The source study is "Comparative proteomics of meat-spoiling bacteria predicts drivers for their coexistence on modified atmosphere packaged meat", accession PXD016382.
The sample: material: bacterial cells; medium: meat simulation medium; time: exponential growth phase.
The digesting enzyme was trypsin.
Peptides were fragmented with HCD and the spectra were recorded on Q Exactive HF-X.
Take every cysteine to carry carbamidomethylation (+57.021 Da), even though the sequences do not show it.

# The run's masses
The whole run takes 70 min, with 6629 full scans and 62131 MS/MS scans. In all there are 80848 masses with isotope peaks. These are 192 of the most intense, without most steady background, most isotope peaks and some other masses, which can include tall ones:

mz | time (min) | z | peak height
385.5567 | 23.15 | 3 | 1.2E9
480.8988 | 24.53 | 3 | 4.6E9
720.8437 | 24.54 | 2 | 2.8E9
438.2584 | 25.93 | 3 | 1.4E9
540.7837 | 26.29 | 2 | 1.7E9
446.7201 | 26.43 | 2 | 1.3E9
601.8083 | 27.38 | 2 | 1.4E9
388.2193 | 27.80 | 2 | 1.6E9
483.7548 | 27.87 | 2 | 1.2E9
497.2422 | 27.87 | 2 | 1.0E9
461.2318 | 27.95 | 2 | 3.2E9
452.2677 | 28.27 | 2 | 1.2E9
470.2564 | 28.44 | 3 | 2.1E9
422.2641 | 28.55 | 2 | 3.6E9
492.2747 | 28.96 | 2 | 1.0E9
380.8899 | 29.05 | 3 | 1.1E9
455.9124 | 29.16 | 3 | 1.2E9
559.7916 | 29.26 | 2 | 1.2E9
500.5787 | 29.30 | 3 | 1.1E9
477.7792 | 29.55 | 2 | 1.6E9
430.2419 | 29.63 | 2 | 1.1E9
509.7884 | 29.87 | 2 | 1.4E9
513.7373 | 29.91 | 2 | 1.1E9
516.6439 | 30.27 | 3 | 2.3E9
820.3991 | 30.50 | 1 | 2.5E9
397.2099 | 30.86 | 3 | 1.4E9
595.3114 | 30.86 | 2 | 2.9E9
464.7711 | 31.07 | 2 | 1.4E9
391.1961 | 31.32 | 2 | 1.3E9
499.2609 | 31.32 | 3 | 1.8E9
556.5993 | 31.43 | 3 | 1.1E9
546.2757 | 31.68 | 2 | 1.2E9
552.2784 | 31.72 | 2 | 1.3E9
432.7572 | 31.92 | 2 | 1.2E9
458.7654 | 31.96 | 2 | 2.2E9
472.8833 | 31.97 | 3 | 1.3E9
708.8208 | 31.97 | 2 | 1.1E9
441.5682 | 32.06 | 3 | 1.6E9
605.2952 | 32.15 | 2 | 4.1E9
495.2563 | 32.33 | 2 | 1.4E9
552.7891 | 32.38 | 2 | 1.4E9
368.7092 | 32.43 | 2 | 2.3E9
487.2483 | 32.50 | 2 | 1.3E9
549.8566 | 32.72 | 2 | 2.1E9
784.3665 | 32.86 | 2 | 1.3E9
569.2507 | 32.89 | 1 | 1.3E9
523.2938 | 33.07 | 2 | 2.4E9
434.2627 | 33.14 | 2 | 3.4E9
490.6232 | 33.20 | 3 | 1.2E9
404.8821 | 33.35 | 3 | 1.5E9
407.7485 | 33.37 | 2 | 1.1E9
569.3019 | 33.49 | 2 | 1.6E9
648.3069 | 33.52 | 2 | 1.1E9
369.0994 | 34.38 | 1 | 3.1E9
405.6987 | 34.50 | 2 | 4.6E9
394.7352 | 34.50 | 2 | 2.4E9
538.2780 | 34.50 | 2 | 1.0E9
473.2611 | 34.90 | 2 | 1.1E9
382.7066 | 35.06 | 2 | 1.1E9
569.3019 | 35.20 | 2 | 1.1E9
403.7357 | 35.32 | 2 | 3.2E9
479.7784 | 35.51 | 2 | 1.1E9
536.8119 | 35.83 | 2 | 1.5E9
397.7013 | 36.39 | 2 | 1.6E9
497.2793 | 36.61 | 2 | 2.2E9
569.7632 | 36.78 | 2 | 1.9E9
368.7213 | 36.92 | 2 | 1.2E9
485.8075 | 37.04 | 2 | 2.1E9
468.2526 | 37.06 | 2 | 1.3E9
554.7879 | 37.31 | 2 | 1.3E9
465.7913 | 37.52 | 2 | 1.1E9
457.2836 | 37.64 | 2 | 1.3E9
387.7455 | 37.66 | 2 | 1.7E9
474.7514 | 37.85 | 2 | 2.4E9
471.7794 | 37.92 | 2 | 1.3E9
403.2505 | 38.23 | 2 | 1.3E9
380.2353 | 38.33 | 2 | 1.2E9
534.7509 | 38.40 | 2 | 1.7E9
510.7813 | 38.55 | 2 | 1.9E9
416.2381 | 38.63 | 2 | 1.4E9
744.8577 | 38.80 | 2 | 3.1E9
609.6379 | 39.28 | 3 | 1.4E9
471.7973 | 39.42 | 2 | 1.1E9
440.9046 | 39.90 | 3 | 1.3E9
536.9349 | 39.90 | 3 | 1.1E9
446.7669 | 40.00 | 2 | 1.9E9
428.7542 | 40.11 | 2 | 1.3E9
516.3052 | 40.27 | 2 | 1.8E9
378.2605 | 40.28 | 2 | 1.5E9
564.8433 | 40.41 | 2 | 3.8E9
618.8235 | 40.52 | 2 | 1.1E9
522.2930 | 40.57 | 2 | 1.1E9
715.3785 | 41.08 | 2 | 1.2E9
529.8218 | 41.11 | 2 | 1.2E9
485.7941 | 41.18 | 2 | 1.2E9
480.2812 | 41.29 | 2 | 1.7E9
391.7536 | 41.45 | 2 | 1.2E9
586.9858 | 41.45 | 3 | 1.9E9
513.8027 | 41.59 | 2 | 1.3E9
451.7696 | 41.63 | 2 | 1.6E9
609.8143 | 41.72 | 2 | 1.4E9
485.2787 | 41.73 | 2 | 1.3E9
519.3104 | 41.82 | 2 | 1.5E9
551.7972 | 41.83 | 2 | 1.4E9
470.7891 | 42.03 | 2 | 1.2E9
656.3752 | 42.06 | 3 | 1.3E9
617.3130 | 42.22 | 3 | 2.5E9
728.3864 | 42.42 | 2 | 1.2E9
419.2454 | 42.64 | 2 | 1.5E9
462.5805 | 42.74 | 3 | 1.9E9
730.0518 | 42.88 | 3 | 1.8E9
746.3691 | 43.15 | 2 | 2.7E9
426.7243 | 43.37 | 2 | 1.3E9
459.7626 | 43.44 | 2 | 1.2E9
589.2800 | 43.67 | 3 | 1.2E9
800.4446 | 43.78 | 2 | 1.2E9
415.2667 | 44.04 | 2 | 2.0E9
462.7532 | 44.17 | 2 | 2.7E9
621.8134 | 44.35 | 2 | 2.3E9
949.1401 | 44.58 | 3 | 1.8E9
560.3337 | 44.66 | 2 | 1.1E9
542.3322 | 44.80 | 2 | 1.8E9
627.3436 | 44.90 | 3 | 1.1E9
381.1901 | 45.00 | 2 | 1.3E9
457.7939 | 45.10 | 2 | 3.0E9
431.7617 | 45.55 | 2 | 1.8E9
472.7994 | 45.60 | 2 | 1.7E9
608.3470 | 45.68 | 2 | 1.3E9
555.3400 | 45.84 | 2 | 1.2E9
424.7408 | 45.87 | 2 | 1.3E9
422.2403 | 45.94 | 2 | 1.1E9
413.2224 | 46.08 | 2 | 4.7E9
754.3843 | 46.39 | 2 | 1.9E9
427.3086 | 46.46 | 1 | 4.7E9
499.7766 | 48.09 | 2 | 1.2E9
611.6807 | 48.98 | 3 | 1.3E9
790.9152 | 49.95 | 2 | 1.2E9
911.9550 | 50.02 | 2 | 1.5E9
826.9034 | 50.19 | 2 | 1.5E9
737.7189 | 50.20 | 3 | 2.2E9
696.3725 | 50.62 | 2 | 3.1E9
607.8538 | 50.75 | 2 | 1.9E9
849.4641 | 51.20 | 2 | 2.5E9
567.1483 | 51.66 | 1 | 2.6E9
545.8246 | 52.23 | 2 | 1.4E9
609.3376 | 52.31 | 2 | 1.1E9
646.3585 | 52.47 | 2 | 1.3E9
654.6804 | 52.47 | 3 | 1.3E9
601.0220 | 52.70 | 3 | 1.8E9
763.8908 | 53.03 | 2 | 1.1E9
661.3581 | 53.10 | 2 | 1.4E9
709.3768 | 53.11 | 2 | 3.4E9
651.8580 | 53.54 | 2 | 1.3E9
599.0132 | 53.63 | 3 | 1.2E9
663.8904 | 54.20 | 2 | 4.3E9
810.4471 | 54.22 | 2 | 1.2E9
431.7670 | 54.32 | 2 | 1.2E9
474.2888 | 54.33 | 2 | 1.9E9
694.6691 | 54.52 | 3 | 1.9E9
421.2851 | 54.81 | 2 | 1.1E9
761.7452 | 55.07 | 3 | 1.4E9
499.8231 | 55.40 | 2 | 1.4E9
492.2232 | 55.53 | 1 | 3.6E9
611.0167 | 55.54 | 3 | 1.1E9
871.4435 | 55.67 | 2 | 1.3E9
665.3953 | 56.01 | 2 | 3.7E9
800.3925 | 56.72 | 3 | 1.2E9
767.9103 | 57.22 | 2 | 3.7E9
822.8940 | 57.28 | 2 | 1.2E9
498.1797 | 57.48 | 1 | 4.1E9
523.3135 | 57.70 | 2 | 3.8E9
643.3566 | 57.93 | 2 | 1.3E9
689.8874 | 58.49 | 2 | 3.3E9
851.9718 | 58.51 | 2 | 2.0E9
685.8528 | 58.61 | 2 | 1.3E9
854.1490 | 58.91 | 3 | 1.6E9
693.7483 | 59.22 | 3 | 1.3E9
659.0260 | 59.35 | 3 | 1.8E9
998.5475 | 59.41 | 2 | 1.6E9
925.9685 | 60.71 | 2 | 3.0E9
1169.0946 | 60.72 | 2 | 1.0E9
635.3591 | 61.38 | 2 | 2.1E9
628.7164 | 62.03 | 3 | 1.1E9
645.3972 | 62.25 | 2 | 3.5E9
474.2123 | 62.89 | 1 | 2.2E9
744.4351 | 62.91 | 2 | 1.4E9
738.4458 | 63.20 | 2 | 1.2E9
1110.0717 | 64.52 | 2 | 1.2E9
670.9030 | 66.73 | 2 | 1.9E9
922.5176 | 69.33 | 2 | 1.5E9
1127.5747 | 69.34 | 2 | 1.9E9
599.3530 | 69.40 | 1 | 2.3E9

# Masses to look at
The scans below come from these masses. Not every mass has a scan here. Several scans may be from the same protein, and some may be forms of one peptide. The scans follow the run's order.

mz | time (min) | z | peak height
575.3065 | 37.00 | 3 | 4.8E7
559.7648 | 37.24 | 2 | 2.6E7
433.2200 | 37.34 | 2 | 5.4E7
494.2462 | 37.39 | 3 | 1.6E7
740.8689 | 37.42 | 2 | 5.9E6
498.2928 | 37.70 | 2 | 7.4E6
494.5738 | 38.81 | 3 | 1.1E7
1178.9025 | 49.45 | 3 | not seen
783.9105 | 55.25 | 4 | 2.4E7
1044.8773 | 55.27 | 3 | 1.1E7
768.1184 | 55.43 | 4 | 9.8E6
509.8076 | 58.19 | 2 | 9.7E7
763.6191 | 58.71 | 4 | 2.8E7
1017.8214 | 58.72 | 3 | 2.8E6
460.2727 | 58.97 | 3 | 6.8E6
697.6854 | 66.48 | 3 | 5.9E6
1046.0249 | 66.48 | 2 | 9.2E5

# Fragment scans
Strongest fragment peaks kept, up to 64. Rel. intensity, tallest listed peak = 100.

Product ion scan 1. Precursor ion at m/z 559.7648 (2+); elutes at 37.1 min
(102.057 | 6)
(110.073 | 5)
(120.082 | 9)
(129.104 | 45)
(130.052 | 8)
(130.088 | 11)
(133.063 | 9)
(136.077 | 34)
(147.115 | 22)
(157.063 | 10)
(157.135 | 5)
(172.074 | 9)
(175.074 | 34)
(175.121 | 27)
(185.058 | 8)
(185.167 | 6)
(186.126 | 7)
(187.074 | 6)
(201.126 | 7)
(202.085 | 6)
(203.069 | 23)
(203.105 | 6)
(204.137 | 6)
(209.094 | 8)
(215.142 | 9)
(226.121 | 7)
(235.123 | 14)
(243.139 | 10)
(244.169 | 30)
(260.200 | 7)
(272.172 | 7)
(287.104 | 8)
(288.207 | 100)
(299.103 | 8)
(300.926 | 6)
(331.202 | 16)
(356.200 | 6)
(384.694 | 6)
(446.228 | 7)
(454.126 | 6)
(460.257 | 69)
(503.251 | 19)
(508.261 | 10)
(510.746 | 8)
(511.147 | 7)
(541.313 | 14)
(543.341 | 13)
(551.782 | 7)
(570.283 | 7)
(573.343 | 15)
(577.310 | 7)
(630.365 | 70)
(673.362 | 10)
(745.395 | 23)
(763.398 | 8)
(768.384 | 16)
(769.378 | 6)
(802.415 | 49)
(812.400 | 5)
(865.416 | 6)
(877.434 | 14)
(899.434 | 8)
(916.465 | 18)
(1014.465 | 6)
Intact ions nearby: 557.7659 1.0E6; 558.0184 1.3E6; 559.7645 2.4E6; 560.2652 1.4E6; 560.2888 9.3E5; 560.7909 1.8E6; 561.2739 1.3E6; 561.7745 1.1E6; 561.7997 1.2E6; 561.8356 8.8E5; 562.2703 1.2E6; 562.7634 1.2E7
Peak annotations:
| m/z | ion |
|---|---|
| 175.121 | y1 +R |
| 288.207 | y2 +L |
| 460.257 | y4 +GD |
| 573.343 | y5 +I |
| 630.365 | y6 +G |
| 745.395 | y7 +D |
| 802.415 | y8 +G |
| 916.465 | y9 +N |
| 203.069 | b2 +DS |
| 899.434 | y9-NH3 |
| 185.058 | b2-H2O |
| 299.103 | b3-H2O |
| 175.074 | a2 |
| 172.074 | int(NG) |
| 202.085 | int(SN) |
| 287.104 | int(NGD) |
Match: DSNGDGIGDLR (prob. 99%)
Protein: Alpha,alpha-phosphotrehalase (treC, A0AAW9K4P6)

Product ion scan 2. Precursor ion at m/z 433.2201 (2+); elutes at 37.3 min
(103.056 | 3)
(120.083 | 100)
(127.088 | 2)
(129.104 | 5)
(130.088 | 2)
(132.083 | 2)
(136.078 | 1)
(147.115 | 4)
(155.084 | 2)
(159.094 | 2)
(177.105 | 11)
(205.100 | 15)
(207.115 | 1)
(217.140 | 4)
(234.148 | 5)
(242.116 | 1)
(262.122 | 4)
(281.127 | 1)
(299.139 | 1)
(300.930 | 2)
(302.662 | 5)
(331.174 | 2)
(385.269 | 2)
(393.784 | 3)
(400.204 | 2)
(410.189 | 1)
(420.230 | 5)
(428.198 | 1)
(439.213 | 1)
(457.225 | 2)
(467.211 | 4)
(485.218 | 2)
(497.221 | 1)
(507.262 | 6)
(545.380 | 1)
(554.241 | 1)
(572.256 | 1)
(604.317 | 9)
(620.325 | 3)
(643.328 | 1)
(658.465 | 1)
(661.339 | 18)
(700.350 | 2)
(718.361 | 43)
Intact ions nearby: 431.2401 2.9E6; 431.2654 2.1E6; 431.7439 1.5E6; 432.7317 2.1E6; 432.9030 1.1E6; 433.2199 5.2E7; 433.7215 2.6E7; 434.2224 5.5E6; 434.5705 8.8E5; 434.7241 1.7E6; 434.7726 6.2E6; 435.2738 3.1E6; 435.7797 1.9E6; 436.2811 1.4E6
Peak annotations:
| m/z | ion |
|---|---|
| 147.115 | y1 +K |
| 234.148 | y2 +S |
| 420.230 | y3 +W |
| 507.262 | y4 +S |
| 604.317 | y5 +P |
| 302.662 | y5²⁺ |
| 661.339 | y6 +G |
| 331.174 | y6²⁺ |
| 718.361 | y7 +G |
| 205.100 | b2 +FG |
| 262.122 | b3 +G |
| 129.104 | y1-H2O |
| 130.088 | y1-NH3 |
| 643.328 | y6-H2O |
| 700.350 | y7-H2O |
| 428.198 | b5-H2O |
| 177.105 | a2 |
| 127.088 | int(GP-CO) |
| 155.084 | int(GP) |
| 242.116 | int(GPS) |
| 299.139 | int(GGPS) |
| 120.083 | Imm-F |
| 159.094 | Imm-W |
Match: FGGPSWSK (prob. 99%)
Protein: Alpha,alpha-phosphotrehalase (treC, A0AAW9K4P6)

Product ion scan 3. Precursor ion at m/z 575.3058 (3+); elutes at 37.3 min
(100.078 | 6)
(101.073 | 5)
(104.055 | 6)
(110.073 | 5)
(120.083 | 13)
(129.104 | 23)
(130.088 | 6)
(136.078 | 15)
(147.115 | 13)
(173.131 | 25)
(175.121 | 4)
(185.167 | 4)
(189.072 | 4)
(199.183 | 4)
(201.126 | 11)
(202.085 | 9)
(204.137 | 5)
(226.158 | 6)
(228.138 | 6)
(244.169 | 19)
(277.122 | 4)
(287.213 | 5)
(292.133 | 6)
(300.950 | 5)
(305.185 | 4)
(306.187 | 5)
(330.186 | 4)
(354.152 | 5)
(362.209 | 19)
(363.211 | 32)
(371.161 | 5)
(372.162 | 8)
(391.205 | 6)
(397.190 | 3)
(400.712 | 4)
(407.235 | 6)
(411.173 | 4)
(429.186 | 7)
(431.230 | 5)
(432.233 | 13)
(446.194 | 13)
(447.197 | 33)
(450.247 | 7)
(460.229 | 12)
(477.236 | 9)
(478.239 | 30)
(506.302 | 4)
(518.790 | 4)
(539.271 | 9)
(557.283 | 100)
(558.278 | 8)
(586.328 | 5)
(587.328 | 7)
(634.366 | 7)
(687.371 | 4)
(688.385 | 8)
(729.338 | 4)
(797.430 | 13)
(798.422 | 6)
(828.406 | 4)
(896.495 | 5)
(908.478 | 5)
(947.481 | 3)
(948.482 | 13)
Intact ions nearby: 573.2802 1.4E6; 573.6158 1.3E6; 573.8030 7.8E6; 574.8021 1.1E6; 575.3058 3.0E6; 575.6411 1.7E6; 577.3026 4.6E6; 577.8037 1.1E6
Peak annotations:
| m/z | ion |
|---|---|
| 147.115 | y1 +K |
| 244.169 | y2 +P |
| 407.235 | y3 +Y |
| 506.302 | y4 +V |
| 634.366 | y5 +Q |
| 797.430 | y6 +Y |
| 896.495 | y7 +V |
| 688.385 | y11²⁺ |
| 202.085 | b2 +SN |
| 729.338 | b6 |
| 828.406 | b7 +V |
| 129.104 | y1-H2O |
| 130.088 | y1-NH3 |
| 226.158 | y2-H2O |
| 101.073 | Imm-Q |
| 110.073 | Imm-H |
| 120.083 | Imm-F |
| 136.078 | Imm-Y |
Match: SNFHDKVVYQVYPK (prob. 99%)
Protein: Alpha,alpha-phosphotrehalase (treC, A0AAW9K4P6)

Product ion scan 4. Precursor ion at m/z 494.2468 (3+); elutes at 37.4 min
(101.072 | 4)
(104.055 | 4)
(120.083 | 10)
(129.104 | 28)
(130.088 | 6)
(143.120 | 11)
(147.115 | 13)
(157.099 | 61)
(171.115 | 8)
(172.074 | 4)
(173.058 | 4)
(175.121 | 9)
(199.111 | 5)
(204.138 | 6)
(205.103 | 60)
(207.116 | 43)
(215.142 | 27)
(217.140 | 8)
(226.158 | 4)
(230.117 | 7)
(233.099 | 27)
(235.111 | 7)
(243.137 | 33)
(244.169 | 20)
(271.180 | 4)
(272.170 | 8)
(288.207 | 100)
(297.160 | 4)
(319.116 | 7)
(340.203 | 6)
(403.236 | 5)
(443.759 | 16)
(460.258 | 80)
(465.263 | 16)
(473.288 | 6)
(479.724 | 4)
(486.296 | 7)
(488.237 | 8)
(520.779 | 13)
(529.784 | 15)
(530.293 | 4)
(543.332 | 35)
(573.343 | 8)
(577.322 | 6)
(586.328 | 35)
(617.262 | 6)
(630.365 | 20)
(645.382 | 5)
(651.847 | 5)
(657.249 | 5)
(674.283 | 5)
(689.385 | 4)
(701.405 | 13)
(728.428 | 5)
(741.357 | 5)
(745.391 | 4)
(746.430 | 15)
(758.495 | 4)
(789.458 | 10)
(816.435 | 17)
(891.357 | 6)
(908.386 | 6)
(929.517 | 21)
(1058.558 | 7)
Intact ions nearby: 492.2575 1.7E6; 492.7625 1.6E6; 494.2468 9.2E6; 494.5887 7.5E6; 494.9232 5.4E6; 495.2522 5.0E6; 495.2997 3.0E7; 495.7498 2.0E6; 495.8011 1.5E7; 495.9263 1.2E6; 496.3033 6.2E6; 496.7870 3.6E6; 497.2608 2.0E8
Relative to scan 1, the neutral mass is about 362.20 Da heavier. The peaks in common include scan 1's y1, y2, y4, y5, y6 and y7.
Peak annotations:
| m/z | ion |
|---|---|
| 175.121 | y1 +R |
| 288.207 | y2 +L |
| 403.236 | y3 +D |
| 460.258 | y4 +G |
| 573.343 | y5 +I |
| 630.365 | y6 +G |
| 745.391 | y7 +D |
| 235.111 | b2 +SF |
| 908.386 | b9 |
| 271.180 | y2-NH3 |
| 891.357 | b9-NH3 |
| 207.116 | a2 |
| 488.237 | precursor-H2O³⁺ |
| 120.083 | Imm-F |
Match: SFKDSNGDGIGDLR (prob. 99%)
Protein: Alpha,alpha-phosphotrehalase (treC, A0AAW9K4P6)

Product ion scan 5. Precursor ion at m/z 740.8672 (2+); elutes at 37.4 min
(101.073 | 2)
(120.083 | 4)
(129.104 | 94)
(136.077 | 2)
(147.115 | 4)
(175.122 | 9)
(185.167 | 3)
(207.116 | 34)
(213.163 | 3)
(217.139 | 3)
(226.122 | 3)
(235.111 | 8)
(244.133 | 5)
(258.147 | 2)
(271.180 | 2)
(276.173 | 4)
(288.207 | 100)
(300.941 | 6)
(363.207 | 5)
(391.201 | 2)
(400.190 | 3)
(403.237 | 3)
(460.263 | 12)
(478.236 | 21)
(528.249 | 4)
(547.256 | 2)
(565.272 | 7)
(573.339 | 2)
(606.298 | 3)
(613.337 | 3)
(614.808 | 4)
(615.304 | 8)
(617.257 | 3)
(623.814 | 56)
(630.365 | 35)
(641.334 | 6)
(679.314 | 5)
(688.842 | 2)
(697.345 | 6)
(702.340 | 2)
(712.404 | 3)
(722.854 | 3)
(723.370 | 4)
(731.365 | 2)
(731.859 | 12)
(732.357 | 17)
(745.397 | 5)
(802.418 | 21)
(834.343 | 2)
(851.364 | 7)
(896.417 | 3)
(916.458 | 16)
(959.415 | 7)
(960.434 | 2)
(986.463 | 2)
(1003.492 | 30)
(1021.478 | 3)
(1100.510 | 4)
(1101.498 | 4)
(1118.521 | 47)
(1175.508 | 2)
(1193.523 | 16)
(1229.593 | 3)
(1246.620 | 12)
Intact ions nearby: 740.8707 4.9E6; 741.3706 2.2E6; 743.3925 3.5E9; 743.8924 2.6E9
The same neutral mass as scan 4, in a different charge state and at about the same time. The peaks in common include scan 4's b2, y1, y2, y3, y4, y5, y6 and y7.
Peak annotations:
| m/z | ion |
|---|---|
| 175.122 | y1 +R |
| 288.207 | y2 +L |
| 403.237 | y3 +D |
| 460.263 | y4 +G |
| 573.339 | y5 +I |
| 630.365 | y6 +G |
| 745.397 | y7 +D |
| 802.418 | y8 +G |
| 916.458 | y9 +N |
| 1003.492 | y10 +S |
| 1118.521 | y11 +D |
| 1246.620 | y12 +K |
| 623.814 | y12²⁺ |
| 697.345 | y13²⁺ +F |
| 235.111 | b2 +SF |
| 363.207 | b3 +K |
| 478.236 | b4 +D |
| 565.272 | b5 +S |
| 679.314 | b6 +N |
| 851.364 | b8 +GD |
| 1021.478 | b10 +GI |
| 1193.523 | b12 +GD |
| 271.180 | y2-NH3 |
| 613.337 | y6-NH3 |
| 986.463 | y10-NH3 |
| 1100.510 | y11-H2O |
| 1101.498 | y11-NH3 |
| 1229.593 | y12-NH3 |
| 614.808 | y12-H2O²⁺ |
| 615.304 | y12-NH3²⁺ |
| 688.842 | y13-NH3²⁺ |
| 547.256 | b5-H2O |
| 834.343 | b8-NH3 |
| 1175.508 | b12-H2O |
| 207.116 | a2 |
| 731.859 | precursor-H2O²⁺ |
| 732.357 | precursor-NH3²⁺ |
| 244.133 | int(KD) |
| 276.173 | int(FK) |
| 391.201 | int(FKD) |
| 120.083 | Imm-F |
Match: SFKDSNGDGIGDLR (prob. 99%)
Protein: Alpha,alpha-phosphotrehalase (treC, A0AAW9K4P6)

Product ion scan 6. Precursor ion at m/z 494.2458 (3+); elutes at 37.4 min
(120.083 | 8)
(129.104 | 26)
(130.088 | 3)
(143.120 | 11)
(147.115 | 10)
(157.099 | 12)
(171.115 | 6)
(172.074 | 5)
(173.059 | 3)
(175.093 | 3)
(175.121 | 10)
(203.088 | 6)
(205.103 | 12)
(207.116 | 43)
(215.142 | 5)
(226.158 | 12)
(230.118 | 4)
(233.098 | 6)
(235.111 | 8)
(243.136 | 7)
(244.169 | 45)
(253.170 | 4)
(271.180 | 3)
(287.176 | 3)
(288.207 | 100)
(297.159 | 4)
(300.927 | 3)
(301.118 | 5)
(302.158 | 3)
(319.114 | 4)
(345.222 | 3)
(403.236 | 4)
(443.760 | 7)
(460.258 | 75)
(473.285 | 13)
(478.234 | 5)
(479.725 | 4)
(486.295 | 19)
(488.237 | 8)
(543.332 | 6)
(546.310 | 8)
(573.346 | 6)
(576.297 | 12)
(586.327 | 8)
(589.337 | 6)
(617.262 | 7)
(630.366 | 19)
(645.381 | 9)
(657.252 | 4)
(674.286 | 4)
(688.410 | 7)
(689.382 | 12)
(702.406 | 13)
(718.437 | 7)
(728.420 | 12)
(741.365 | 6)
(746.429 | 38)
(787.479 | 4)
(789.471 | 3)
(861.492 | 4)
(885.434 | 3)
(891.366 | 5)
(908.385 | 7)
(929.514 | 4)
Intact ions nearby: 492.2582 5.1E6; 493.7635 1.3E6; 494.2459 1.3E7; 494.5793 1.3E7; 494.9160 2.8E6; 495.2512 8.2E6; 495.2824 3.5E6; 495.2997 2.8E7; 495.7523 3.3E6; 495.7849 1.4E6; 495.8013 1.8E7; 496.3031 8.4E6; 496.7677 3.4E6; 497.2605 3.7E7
The same precursor as scan 4 and at about the same time. The peaks in common include scan 4's b2, b9, y1, y2, y3, y4, y5 and y6.
Peak annotations:
| m/z | ion |
|---|---|
| 175.121 | y1 +R |
| 288.207 | y2 +L |
| 403.236 | y3 +D |
| 460.258 | y4 +G |
| 573.346 | y5 +I |
| 287.176 | y5²⁺ |
| 630.366 | y6 +G |
| 235.111 | b2 +SF |
| 478.234 | b4 +KD |
| 908.385 | b9 |
| 271.180 | y2-NH3 |
| 891.366 | b9-NH3 |
| 207.116 | a2 |
| 488.237 | precursor-H2O³⁺ |
| 143.120 | int(GI-CO) |
| 171.115 | int(GI) |
| 172.074 | int(NG) |
| 173.059 | int(GD) |
| 120.083 | Imm-F |
Match: SFKDSNGDGIGDLR (prob. 99%)
Protein: Alpha,alpha-phosphotrehalase (treC, A0AAW9K4P6)

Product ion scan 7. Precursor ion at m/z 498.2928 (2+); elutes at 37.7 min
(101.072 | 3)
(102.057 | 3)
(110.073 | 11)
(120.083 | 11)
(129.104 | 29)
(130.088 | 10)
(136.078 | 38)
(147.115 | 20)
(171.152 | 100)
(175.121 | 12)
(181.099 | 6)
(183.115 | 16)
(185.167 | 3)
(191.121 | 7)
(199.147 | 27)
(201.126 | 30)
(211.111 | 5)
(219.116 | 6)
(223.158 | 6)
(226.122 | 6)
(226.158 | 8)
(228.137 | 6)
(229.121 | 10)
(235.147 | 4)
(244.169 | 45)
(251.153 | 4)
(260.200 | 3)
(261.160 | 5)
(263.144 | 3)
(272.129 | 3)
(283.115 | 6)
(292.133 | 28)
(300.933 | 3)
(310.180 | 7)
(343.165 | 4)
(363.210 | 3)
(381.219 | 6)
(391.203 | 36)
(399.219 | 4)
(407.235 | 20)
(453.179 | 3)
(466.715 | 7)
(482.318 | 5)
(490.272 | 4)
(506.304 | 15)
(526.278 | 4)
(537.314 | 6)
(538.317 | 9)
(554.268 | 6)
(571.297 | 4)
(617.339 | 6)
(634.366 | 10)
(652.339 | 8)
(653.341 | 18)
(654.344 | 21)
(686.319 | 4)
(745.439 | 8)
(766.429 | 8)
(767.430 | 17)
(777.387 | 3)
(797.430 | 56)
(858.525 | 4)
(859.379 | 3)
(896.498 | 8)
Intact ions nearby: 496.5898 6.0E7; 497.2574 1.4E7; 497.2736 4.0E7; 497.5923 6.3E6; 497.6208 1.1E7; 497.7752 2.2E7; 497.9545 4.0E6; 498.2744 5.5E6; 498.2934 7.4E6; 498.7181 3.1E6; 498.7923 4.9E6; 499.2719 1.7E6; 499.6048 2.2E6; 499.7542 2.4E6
Against scan 3, this peptide measures about 728.32 Da lighter. The peaks in common include scan 3's y1, y2, y3, y4, y5, y6 and y7.
Peak annotations:
| m/z | ion |
|---|---|
| 147.115 | y1 +K |
| 244.169 | y2 +P |
| 407.235 | y3 +Y |
| 506.304 | y4 +V |
| 634.366 | y5 +Q |
| 797.430 | y6 +Y |
| 399.219 | y6²⁺ |
| 896.498 | y7 +V |
| 199.147 | b2 +VV |
| 490.272 | b4 +YQ |
| 129.104 | y1-H2O |
| 130.088 | y1-NH3 |
| 226.158 | y2-H2O |
| 617.339 | y5-NH3 |
| 171.152 | a2 |
| 228.137 | int(QV) |
| 235.147 | int(VY-CO) |
| 263.144 | int(VY) |
| 292.133 | int(YQ) |
| 391.203 | int(VYQ) |
| 554.268 | int(YQVY) |
| 101.072 | Imm-Q |
| 136.078 | Imm-Y |
Match: VVYQVYPK (prob. 90%)
Protein: Alpha,alpha-phosphotrehalase (treC, A0AAW9K4P6)

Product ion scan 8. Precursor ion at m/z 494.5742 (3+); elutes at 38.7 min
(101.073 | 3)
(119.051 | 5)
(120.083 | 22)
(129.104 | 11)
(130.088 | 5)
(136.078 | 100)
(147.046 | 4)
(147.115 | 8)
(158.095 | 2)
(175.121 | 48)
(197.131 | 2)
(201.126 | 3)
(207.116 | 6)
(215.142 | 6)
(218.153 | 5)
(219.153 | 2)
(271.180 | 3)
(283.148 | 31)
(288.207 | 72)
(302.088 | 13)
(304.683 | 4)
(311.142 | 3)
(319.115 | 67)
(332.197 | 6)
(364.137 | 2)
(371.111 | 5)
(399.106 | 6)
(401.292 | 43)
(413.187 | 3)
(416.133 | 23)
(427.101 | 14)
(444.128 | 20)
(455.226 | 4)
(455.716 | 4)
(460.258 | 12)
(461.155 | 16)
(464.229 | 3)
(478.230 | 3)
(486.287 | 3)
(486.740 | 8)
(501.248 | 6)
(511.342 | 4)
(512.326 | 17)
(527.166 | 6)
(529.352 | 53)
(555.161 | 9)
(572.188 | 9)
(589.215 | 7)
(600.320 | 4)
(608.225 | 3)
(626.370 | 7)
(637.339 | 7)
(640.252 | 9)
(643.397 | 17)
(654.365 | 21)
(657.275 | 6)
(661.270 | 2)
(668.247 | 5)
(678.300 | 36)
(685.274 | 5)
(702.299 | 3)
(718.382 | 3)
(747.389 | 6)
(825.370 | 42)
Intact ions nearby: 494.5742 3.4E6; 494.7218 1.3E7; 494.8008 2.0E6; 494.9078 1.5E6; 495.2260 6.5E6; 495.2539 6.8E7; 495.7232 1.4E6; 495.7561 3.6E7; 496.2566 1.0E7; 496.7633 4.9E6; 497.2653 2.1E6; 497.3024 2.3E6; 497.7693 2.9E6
Peak annotations:
| m/z | ion |
|---|---|
| 175.121 | y1 +R |
| 288.207 | y2 +L |
| 460.258 | y4 +GD |
| 478.230 | b4 |
| 158.095 | y1-NH3 |
| 271.180 | y2-NH3 |
| 207.116 | a2 |
| 120.083 | Imm-F |
Match: SFKDSN(deam)GDGIGDLR (prob. 30%)
Protein: Alpha,alpha-phosphotrehalase (treC, A0AAW9K4P6), if the peptide is right

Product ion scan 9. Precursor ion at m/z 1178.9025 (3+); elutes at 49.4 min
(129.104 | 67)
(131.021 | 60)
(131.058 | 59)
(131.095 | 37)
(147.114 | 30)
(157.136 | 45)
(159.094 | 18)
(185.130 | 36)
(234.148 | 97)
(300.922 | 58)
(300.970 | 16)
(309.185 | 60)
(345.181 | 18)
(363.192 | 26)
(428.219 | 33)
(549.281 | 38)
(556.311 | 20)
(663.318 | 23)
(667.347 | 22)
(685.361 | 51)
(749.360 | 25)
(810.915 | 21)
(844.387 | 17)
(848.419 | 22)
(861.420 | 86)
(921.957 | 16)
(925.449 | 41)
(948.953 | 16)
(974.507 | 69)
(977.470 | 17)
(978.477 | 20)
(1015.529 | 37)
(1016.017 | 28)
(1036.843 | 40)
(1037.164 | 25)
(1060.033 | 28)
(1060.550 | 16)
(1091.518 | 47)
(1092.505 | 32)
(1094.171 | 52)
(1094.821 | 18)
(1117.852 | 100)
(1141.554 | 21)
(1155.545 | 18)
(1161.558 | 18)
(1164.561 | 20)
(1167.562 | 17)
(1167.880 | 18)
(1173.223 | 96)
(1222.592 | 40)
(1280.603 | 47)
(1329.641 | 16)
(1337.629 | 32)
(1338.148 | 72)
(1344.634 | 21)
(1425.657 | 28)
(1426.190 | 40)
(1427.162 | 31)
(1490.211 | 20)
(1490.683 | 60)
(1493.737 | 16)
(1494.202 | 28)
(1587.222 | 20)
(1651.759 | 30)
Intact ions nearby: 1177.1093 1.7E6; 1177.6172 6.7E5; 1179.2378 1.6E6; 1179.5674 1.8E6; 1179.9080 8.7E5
Peak annotations:
| m/z | ion |
|---|---|
| 147.114 | y1 +K |
| 234.148 | y2 +S |
| 363.192 | y3 +E |
| 663.318 | y5 +NW |
| 861.420 | y7 +PT |
| 974.507 | y8 +L |
| 1222.592 | y20²⁺ |
| 1425.657 | y23²⁺ +YQD |
| 185.130 | b2 +AL |
| 428.219 | b5 +AGD |
| 556.311 | b6 +K |
| 685.361 | b7 +E |
| 848.419 | b8 +Y |
| 1091.518 | b10 +QD |
| 925.449 | b15²⁺ |
| 1337.629 | b23²⁺ |
| 129.104 | y1-H2O |
| 345.181 | y3-H2O |
| 844.387 | y7-NH3 |
| 667.347 | b7-H2O |
| 157.136 | a2 |
| 1173.223 | precursor-NH3³⁺ |
| 159.094 | Imm-W |
Match: ALAGDKEYQDYYYLRPAQENGDLPTNWESK (prob. 90%)
Protein: Alpha,alpha-phosphotrehalase (treC, A0AAW9K4P6)

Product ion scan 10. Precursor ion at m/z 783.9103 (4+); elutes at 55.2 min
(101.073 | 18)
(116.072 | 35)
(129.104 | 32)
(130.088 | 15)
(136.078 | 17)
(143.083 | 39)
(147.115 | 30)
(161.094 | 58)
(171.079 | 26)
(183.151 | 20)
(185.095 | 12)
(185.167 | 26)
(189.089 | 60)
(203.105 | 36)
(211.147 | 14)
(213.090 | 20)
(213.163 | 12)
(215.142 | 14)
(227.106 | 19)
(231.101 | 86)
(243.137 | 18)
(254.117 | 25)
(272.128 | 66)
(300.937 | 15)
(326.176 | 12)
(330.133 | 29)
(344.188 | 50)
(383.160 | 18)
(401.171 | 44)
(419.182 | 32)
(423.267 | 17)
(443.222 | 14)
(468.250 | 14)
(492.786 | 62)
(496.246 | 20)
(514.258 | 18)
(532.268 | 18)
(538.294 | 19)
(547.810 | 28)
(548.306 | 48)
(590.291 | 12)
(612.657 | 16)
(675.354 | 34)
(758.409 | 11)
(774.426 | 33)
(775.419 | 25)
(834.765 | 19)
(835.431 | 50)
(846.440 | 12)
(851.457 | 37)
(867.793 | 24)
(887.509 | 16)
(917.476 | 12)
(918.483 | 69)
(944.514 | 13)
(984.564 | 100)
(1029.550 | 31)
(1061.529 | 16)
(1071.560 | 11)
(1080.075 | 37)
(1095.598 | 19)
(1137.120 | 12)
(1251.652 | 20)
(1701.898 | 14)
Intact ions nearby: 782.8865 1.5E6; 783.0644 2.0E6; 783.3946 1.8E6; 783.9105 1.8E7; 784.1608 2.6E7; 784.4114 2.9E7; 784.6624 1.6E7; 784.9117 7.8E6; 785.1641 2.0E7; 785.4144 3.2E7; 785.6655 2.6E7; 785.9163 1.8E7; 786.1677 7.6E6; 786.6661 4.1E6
Peak annotations:
| m/z | ion |
|---|---|
| 147.115 | y1 +K |
| 423.267 | y3 +YL |
| 538.294 | y4 +D |
| 675.354 | y5 +H |
| 774.426 | y6 +V |
| 887.509 | y7 +I |
| 984.564 | y8 +P |
| 492.786 | y8²⁺ |
| 1701.898 | y14 |
| 851.457 | y14²⁺ |
| 1029.550 | y18²⁺ |
| 1080.075 | y19²⁺ +T |
| 1251.652 | y22²⁺ +DDL |
| 834.765 | y22³⁺ |
| 867.793 | y23³⁺ +V |
| 189.089 | b2 +ST |
| 419.182 | b4 +TE |
| 532.268 | b5 +L |
| 129.104 | y1-H2O |
| 130.088 | y1-NH3 |
| 1095.598 | y9-NH3 |
| 547.810 | y9-H2O²⁺ |
| 548.306 | y9-NH3²⁺ |
| 1071.560 | y19-NH3²⁺ |
| 171.079 | b2-H2O |
| 272.128 | b3-H2O |
| 401.171 | b4-H2O |
| 514.258 | b5-H2O |
| 161.094 | a2 |
| 183.151 | int(PL-CO) |
| 185.095 | int(TT-H2O) |
| 185.167 | int(LV-CO) |
| 203.105 | int(TT) |
| 211.147 | int(PL) |
| 213.090 | int(TE-H2O) |
| 213.163 | int(LV) |
| 215.142 | int(LT) |
| 231.101 | int(TE) |
| 243.137 | int(EL) |
| 326.176 | int(TEL-H2O) |
| 330.133 | int(VDD) |
| 344.188 | int(TEL) |
| 443.222 | int(LVDD) |
| 590.291 | int(PLYTD) |
| 101.073 | Imm-Q |
| 136.078 | Imm-Y |
Match: STTELVDDLTGNGKPLYTDQPIVHDYLK (prob. 99%)
Protein: Alpha,alpha-phosphotrehalase (treC, A0AAW9K4P6)

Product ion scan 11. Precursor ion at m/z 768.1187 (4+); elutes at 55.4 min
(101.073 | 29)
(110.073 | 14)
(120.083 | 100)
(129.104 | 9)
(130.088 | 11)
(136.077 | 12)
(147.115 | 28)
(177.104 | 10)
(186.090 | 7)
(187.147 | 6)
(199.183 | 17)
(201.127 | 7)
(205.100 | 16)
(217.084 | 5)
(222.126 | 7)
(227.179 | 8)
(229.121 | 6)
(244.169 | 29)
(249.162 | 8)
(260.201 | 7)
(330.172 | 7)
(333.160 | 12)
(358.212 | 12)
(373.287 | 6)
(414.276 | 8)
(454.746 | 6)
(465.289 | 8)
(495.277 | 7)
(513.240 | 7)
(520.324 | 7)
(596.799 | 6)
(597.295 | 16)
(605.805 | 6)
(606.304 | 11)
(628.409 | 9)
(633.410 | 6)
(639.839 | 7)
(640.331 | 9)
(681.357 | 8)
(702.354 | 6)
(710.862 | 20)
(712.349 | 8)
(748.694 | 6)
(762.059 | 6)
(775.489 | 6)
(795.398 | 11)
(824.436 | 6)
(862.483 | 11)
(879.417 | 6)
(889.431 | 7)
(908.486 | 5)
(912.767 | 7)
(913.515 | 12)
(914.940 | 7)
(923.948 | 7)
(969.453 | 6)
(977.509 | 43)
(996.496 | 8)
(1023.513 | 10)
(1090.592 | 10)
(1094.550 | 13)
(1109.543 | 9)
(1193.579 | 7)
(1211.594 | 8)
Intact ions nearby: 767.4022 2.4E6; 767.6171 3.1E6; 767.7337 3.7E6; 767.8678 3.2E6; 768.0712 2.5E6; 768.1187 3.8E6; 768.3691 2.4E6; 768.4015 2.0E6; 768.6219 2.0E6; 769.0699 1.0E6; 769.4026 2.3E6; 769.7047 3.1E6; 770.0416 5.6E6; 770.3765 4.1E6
Peak annotations:
| m/z | ion |
|---|---|
| 147.115 | y1 +K |
| 244.169 | y2 +P |
| 358.212 | y3 +N |
| 495.277 | y4 +H |
| 681.357 | y5 +W |
| 795.398 | y6 +N |
| 908.486 | y7 +L |
| 454.746 | y7²⁺ |
| 1023.513 | y8 +D |
| 1094.550 | y9 +A |
| 710.862 | y12²⁺ +PTQ |
| 205.100 | b2 +FG |
| 333.160 | b3 +Q |
| 129.104 | y1-H2O |
| 130.088 | y1-NH3 |
| 702.354 | y12-NH3²⁺ |
| 177.104 | a2 |
| 186.090 | int(GQ) |
| 201.127 | int(DL-CO) |
| 217.084 | int(TD) |
| 229.121 | int(DL) |
| 330.172 | int(TDL) |
| 513.240 | int(PTQAD) |
| 101.073 | Imm-Q |
| 110.073 | Imm-H |
| 120.083 | Imm-F |
| 136.077 | Imm-Y |
Match: FGQTDLYYM(ox)HLFDPTQADLNWHNPK picked at isotope +2 (prob. 90%)
Protein: Alpha,alpha-phosphotrehalase (treC, A0AAW9K4P6)

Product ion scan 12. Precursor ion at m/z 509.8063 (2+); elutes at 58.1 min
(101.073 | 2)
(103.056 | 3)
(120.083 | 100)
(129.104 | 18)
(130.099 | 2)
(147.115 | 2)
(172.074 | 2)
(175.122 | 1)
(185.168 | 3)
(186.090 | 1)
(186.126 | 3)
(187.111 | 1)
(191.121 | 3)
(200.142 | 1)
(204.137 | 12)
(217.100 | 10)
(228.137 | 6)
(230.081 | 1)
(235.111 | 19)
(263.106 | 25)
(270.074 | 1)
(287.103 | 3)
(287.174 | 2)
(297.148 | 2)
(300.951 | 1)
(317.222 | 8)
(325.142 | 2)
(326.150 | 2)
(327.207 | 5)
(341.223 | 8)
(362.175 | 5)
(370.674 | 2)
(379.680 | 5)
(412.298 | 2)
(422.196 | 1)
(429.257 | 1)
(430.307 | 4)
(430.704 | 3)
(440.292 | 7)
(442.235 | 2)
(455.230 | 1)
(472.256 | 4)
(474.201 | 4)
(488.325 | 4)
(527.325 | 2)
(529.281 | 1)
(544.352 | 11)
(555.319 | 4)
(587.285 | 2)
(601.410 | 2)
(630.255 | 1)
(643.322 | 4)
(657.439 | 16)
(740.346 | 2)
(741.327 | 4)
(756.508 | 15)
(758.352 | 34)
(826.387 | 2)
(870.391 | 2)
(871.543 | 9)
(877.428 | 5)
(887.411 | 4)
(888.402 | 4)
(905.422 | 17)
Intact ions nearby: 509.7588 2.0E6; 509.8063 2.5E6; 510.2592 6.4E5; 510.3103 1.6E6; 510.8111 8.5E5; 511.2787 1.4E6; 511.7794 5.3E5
Peak annotations:
| m/z | ion |
|---|---|
| 147.115 | y1 +K |
| 204.137 | y2 +G |
| 317.222 | y3 +I |
| 430.307 | y4 +L |
| 544.352 | y5 +N |
| 657.439 | y6 +I |
| 756.508 | y7 +V |
| 871.543 | y8 +D |
| 263.106 | b2 +FD |
| 362.175 | b3 +V |
| 129.104 | y1-H2O |
| 186.126 | y2-H2O |
| 187.111 | y2-NH3 |
| 412.298 | y4-H2O |
| 527.325 | y5-NH3 |
| 235.111 | a2 |
| 200.142 | int(IN-CO) |
| 228.137 | int(IN) |
| 327.207 | int(VIN) |
| 341.223 | int(INL) |
| 440.292 | int(VINL) |
| 442.235 | int(DVIN) |
| 120.083 | Imm-F |
Match: FDVINLIGK (prob. 99%)
Protein: Alpha,alpha-phosphotrehalase (treC, A0AAW9K4P6)

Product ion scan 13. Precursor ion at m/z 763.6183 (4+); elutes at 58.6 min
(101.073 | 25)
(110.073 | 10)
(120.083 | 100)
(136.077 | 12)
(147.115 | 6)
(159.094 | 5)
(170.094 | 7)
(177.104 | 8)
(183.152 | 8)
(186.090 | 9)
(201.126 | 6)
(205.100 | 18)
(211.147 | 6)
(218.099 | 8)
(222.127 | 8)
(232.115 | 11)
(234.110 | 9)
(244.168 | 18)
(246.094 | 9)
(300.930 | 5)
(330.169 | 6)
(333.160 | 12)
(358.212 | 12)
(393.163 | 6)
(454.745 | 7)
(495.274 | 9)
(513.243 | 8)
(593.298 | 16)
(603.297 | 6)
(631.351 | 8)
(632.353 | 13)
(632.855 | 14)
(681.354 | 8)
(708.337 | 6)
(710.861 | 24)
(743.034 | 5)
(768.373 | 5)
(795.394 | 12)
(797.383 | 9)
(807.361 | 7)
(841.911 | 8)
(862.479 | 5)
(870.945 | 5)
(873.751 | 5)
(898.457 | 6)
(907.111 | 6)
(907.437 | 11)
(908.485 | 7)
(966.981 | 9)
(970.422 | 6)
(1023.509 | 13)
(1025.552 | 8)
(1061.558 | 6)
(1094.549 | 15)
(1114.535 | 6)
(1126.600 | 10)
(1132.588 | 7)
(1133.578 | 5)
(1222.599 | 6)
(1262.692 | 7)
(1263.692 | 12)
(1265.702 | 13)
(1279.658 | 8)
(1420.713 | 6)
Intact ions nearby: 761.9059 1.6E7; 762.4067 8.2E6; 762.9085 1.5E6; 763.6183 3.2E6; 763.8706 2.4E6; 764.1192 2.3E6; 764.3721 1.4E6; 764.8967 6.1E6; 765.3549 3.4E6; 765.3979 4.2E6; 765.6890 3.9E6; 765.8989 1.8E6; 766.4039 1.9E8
Peak annotations:
| m/z | ion |
|---|---|
| 147.115 | y1 +K |
| 244.168 | y2 +P |
| 358.212 | y3 +N |
| 495.274 | y4 +H |
| 681.354 | y5 +W |
| 795.394 | y6 +N |
| 908.485 | y7 +L |
| 454.745 | y7²⁺ |
| 1023.509 | y8 +D |
| 1094.549 | y9 +A |
| 1222.599 | y10 +Q |
| 1420.713 | y12 +PT |
| 710.861 | y12²⁺ |
| 768.373 | y13²⁺ +D |
| 841.911 | y14²⁺ +F |
| 898.457 | y15²⁺ +L |
| 966.981 | y16²⁺ +H |
| 743.034 | y18³⁺ +YM |
| 797.383 | y19³⁺ +Y |
| 907.111 | y22³⁺ +TDL |
| 205.100 | b2 +FG |
| 333.160 | b3 +Q |
| 603.297 | y10-NH3²⁺ |
| 177.104 | a2 |
| 186.090 | int(GQ) |
| 330.169 | int(TDL) |
| 101.073 | Imm-Q |
| 110.073 | Imm-H |
| 120.083 | Imm-F |
| 136.077 | Imm-Y |
| 159.094 | Imm-W |
Match: FGQTDLYYMHLFDPTQADLNWHNPK (prob. 99%)
Protein: Alpha,alpha-phosphotrehalase (treC, A0AAW9K4P6)

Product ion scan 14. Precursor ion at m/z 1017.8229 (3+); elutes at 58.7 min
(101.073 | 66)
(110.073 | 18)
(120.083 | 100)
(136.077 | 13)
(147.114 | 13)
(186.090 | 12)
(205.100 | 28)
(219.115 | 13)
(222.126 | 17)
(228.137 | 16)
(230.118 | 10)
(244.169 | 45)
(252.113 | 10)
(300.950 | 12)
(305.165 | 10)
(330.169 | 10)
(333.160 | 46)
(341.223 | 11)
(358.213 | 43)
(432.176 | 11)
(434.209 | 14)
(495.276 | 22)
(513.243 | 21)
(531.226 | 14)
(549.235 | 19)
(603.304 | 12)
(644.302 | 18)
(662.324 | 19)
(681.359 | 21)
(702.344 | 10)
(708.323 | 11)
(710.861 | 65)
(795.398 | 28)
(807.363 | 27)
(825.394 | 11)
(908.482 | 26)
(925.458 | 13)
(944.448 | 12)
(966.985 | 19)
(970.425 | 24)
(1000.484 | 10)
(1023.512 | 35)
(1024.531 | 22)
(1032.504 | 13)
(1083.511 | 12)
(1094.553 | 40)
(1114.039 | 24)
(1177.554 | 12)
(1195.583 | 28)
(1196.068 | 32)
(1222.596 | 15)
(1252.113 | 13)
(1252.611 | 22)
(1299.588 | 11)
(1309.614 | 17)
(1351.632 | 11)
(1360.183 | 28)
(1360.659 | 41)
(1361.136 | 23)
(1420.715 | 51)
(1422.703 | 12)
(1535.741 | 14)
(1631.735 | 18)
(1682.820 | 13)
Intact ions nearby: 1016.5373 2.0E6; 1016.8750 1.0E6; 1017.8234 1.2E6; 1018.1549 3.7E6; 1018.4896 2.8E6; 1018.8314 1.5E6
The same neutral mass as scan 13, at another charge and at about the same time. Shared peaks include scan 13's y5, y6, y7, y8, y9, y12, y12²⁺ and y16²⁺.
Peak annotations:
| m/z | ion |
|---|---|
| 147.114 | y1 +K |
| 244.169 | y2 +P |
| 358.213 | y3 +N |
| 495.276 | y4 +H |
| 681.359 | y5 +W |
| 795.398 | y6 +N |
| 908.482 | y7 +L |
| 1023.512 | y8 +D |
| 1094.553 | y9 +A |
| 1420.715 | y12 +PTQ |
| 710.861 | y12²⁺ |
| 1535.741 | y13 +D |
| 1682.820 | y14 +F |
| 966.985 | y16²⁺ +HL |
| 1032.504 | y17²⁺ +M |
| 1114.039 | y18²⁺ +Y |
| 1252.113 | y20²⁺ +LY |
| 1309.614 | y21²⁺ +D |
| 205.100 | b2 +FG |
| 333.160 | b3 +Q |
| 434.209 | b4 +T |
| 549.235 | b5 +D |
| 662.324 | b6 +L |
| 825.394 | b7 +Y |
| 1631.735 | b13 |
| 603.304 | y10-NH3²⁺ |
| 702.344 | y12-NH3²⁺ |
| 531.226 | b5-H2O |
| 1351.632 | b11-H2O |
| 305.165 | a3 |
| 186.090 | int(GQ) |
| 228.137 | int(LN) |
| 230.118 | int(QT) |
| 252.113 | int(HN) |
| 330.169 | int(TDL) |
| 432.176 | int(YMH) |
| 101.073 | Imm-Q |
| 110.073 | Imm-H |
| 120.083 | Imm-F |
| 136.077 | Imm-Y |
| 1252.611 | y20²⁺ isotope |
Match: FGQTDLYYMHLFDPTQADLNWHNPK (prob. 99%)
Protein: Alpha,alpha-phosphotrehalase (treC, A0AAW9K4P6)

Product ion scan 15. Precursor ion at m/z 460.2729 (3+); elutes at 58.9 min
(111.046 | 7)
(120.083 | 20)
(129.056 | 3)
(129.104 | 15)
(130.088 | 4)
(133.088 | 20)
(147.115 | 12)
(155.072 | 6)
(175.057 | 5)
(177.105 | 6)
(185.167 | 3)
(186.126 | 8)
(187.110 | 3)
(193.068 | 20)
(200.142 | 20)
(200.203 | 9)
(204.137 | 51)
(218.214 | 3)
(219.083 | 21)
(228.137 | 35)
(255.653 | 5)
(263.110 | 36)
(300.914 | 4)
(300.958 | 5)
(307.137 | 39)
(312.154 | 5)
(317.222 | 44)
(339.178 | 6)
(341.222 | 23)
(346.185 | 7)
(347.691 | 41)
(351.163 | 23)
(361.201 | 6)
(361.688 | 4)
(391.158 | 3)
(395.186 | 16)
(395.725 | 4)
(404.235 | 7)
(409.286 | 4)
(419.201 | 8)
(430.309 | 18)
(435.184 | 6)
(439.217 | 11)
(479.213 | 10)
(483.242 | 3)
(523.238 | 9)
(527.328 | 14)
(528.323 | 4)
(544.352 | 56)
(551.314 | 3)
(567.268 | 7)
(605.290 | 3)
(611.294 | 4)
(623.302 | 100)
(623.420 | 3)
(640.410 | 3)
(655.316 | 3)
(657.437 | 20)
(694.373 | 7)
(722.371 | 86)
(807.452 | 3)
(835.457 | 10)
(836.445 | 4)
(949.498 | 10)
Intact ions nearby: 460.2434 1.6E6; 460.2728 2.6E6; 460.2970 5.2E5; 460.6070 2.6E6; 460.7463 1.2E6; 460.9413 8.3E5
Relative to scan 12, this peptide measures about 360.20 Da heavier. Shared peaks include scan 12's y1, y2, y3, y4, y5 and y6. Shifted by that mass: scan 12's b2 to 623.302 (b5 here), b3 to 722.371 (b6 here).
Peak annotations:
| m/z | ion |
|---|---|
| 147.115 | y1 +K |
| 204.137 | y2 +G |
| 317.222 | y3 +I |
| 430.309 | y4 +L |
| 544.352 | y5 +N |
| 657.437 | y6 +I |
| 361.201 | b3 +GFR |
| 623.302 | b5 +FD |
| 312.154 | b5²⁺ |
| 722.371 | b6 +V |
| 361.688 | b6²⁺ |
| 835.457 | b7 +I |
| 949.498 | b8 +N |
| 129.104 | y1-H2O |
| 130.088 | y1-NH3 |
| 186.126 | y2-H2O |
| 187.110 | y2-NH3 |
| 527.328 | y5-NH3 |
| 640.410 | y6-NH3 |
| 605.290 | b5-H2O |
| 177.105 | a2 |
| 694.373 | a6 |
| 200.142 | int(IN-CO) |
| 228.137 | int(IN) |
| 341.222 | int(INL) |
| 120.083 | Imm-F |
Match: GFRFDVINLIGK (prob. 99%)
Protein: Alpha,alpha-phosphotrehalase (treC, A0AAW9K4P6)

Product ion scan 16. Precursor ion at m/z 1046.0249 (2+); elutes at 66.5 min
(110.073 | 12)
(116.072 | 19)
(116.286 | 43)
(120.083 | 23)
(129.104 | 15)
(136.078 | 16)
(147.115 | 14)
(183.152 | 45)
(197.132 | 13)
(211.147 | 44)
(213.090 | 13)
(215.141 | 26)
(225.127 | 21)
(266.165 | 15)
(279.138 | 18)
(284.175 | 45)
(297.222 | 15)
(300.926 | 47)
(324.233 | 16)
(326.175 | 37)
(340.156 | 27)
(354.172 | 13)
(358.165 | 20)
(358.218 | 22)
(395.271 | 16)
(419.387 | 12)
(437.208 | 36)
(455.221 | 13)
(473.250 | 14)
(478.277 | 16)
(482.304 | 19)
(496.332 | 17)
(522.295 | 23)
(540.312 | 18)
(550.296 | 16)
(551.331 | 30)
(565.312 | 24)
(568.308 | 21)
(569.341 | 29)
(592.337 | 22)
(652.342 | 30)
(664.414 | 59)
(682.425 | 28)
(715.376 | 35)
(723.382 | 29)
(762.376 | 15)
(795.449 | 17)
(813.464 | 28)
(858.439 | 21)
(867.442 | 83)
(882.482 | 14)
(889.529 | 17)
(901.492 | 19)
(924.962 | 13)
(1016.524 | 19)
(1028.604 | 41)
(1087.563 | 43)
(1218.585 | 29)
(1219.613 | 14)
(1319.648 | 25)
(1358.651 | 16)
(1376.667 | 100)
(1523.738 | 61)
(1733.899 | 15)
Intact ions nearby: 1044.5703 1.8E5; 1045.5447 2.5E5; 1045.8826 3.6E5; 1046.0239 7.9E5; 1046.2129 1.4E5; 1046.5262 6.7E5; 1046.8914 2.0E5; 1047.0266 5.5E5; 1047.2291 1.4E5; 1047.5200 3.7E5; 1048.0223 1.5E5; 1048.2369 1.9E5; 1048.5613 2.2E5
Peak annotations:
| m/z | ion |
|---|---|
| 147.115 | y1 +K |
| 284.175 | y2 +H |
| 496.332 | y4 +LV |
| 901.492 | y7 +FEE |
| 1016.524 | y8 +D |
| 1087.563 | y9 +A |
| 1218.585 | y10 +M |
| 1319.648 | y11 +T |
| 1376.667 | y12 +G |
| 1523.738 | y13 +F |
| 762.376 | y13²⁺ |
| 1733.899 | y15 +PL |
| 867.442 | y15²⁺ |
| 924.962 | y16²⁺ +D |
| 358.165 | b3 +EID |
| 455.221 | b4 +P |
| 568.308 | b5 +L |
| 715.376 | b6 +F |
| 129.104 | y1-H2O |
| 266.165 | y2-H2O |
| 1358.651 | y12-H2O |
| 858.439 | y15-H2O²⁺ |
| 225.127 | b2-H2O |
| 340.156 | b3-H2O |
| 437.208 | b4-H2O |
| 550.296 | b5-H2O |
| 215.141 | a2 |
| 540.312 | a5 |
| 183.152 | int(PL-CO) |
| 211.147 | int(PL) |
| 213.090 | int(DP) |
| 326.175 | int(IDP) |
| 358.218 | int(PLF) |
| 473.250 | int(DPLF) |
| 110.073 | Imm-H |
| 120.083 | Imm-F |
Match: EIDPLFGTMADFEELVHK (prob. 99%)
Protein: Alpha,alpha-phosphotrehalase (treC, A0AAW9K4P6)

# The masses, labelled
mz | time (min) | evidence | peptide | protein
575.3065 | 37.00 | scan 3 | SNFHDKVVYQVYPK | treC
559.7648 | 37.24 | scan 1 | DSNGDGIGDLR | treC
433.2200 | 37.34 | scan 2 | FGGPSWSK | treC
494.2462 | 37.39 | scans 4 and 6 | SFKDSNGDGIGDLR | treC
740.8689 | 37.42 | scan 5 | SFKDSNGDGIGDLR | treC
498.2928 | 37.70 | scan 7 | VVYQVYPK | treC
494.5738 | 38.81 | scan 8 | SFKDSN(deam)GDGIGDLR (only a guess) | treC, if the peptide is right
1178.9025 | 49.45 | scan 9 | ALAGDKEYQDYYYLRPAQENGDLPTNWESK | treC
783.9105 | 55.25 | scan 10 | STTELVDDLTGNGKPLYTDQPIVHDYLK | treC
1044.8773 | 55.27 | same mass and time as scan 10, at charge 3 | STTELVDDLTGNGKPLYTDQPIVHDYLK | treC
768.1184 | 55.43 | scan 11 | FGQTDLYYM(ox)HLFDPTQADLNWHNPK picked at isotope +2 | treC
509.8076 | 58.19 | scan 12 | FDVINLIGK | treC
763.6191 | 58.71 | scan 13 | FGQTDLYYMHLFDPTQADLNWHNPK | treC
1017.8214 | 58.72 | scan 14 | FGQTDLYYMHLFDPTQADLNWHNPK | treC
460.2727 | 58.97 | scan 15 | GFRFDVINLIGK | treC
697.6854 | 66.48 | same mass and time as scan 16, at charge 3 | EIDPLFGTMADFEELVHK | treC
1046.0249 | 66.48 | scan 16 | EIDPLFGTMADFEELVHK | treC

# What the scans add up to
- Scans 1, 2, 3, 4, 5, 6, 7, 9, 10, 11, 12, 13, 14, 15 and 16: 11 peptides of Alpha,alpha-phosphotrehalase (treC, A0AAW9K4P6). These scans cover residues 2-29, 68-85, 112-174 and 193-232 of its 552 residues. Scan 8 may belong here too.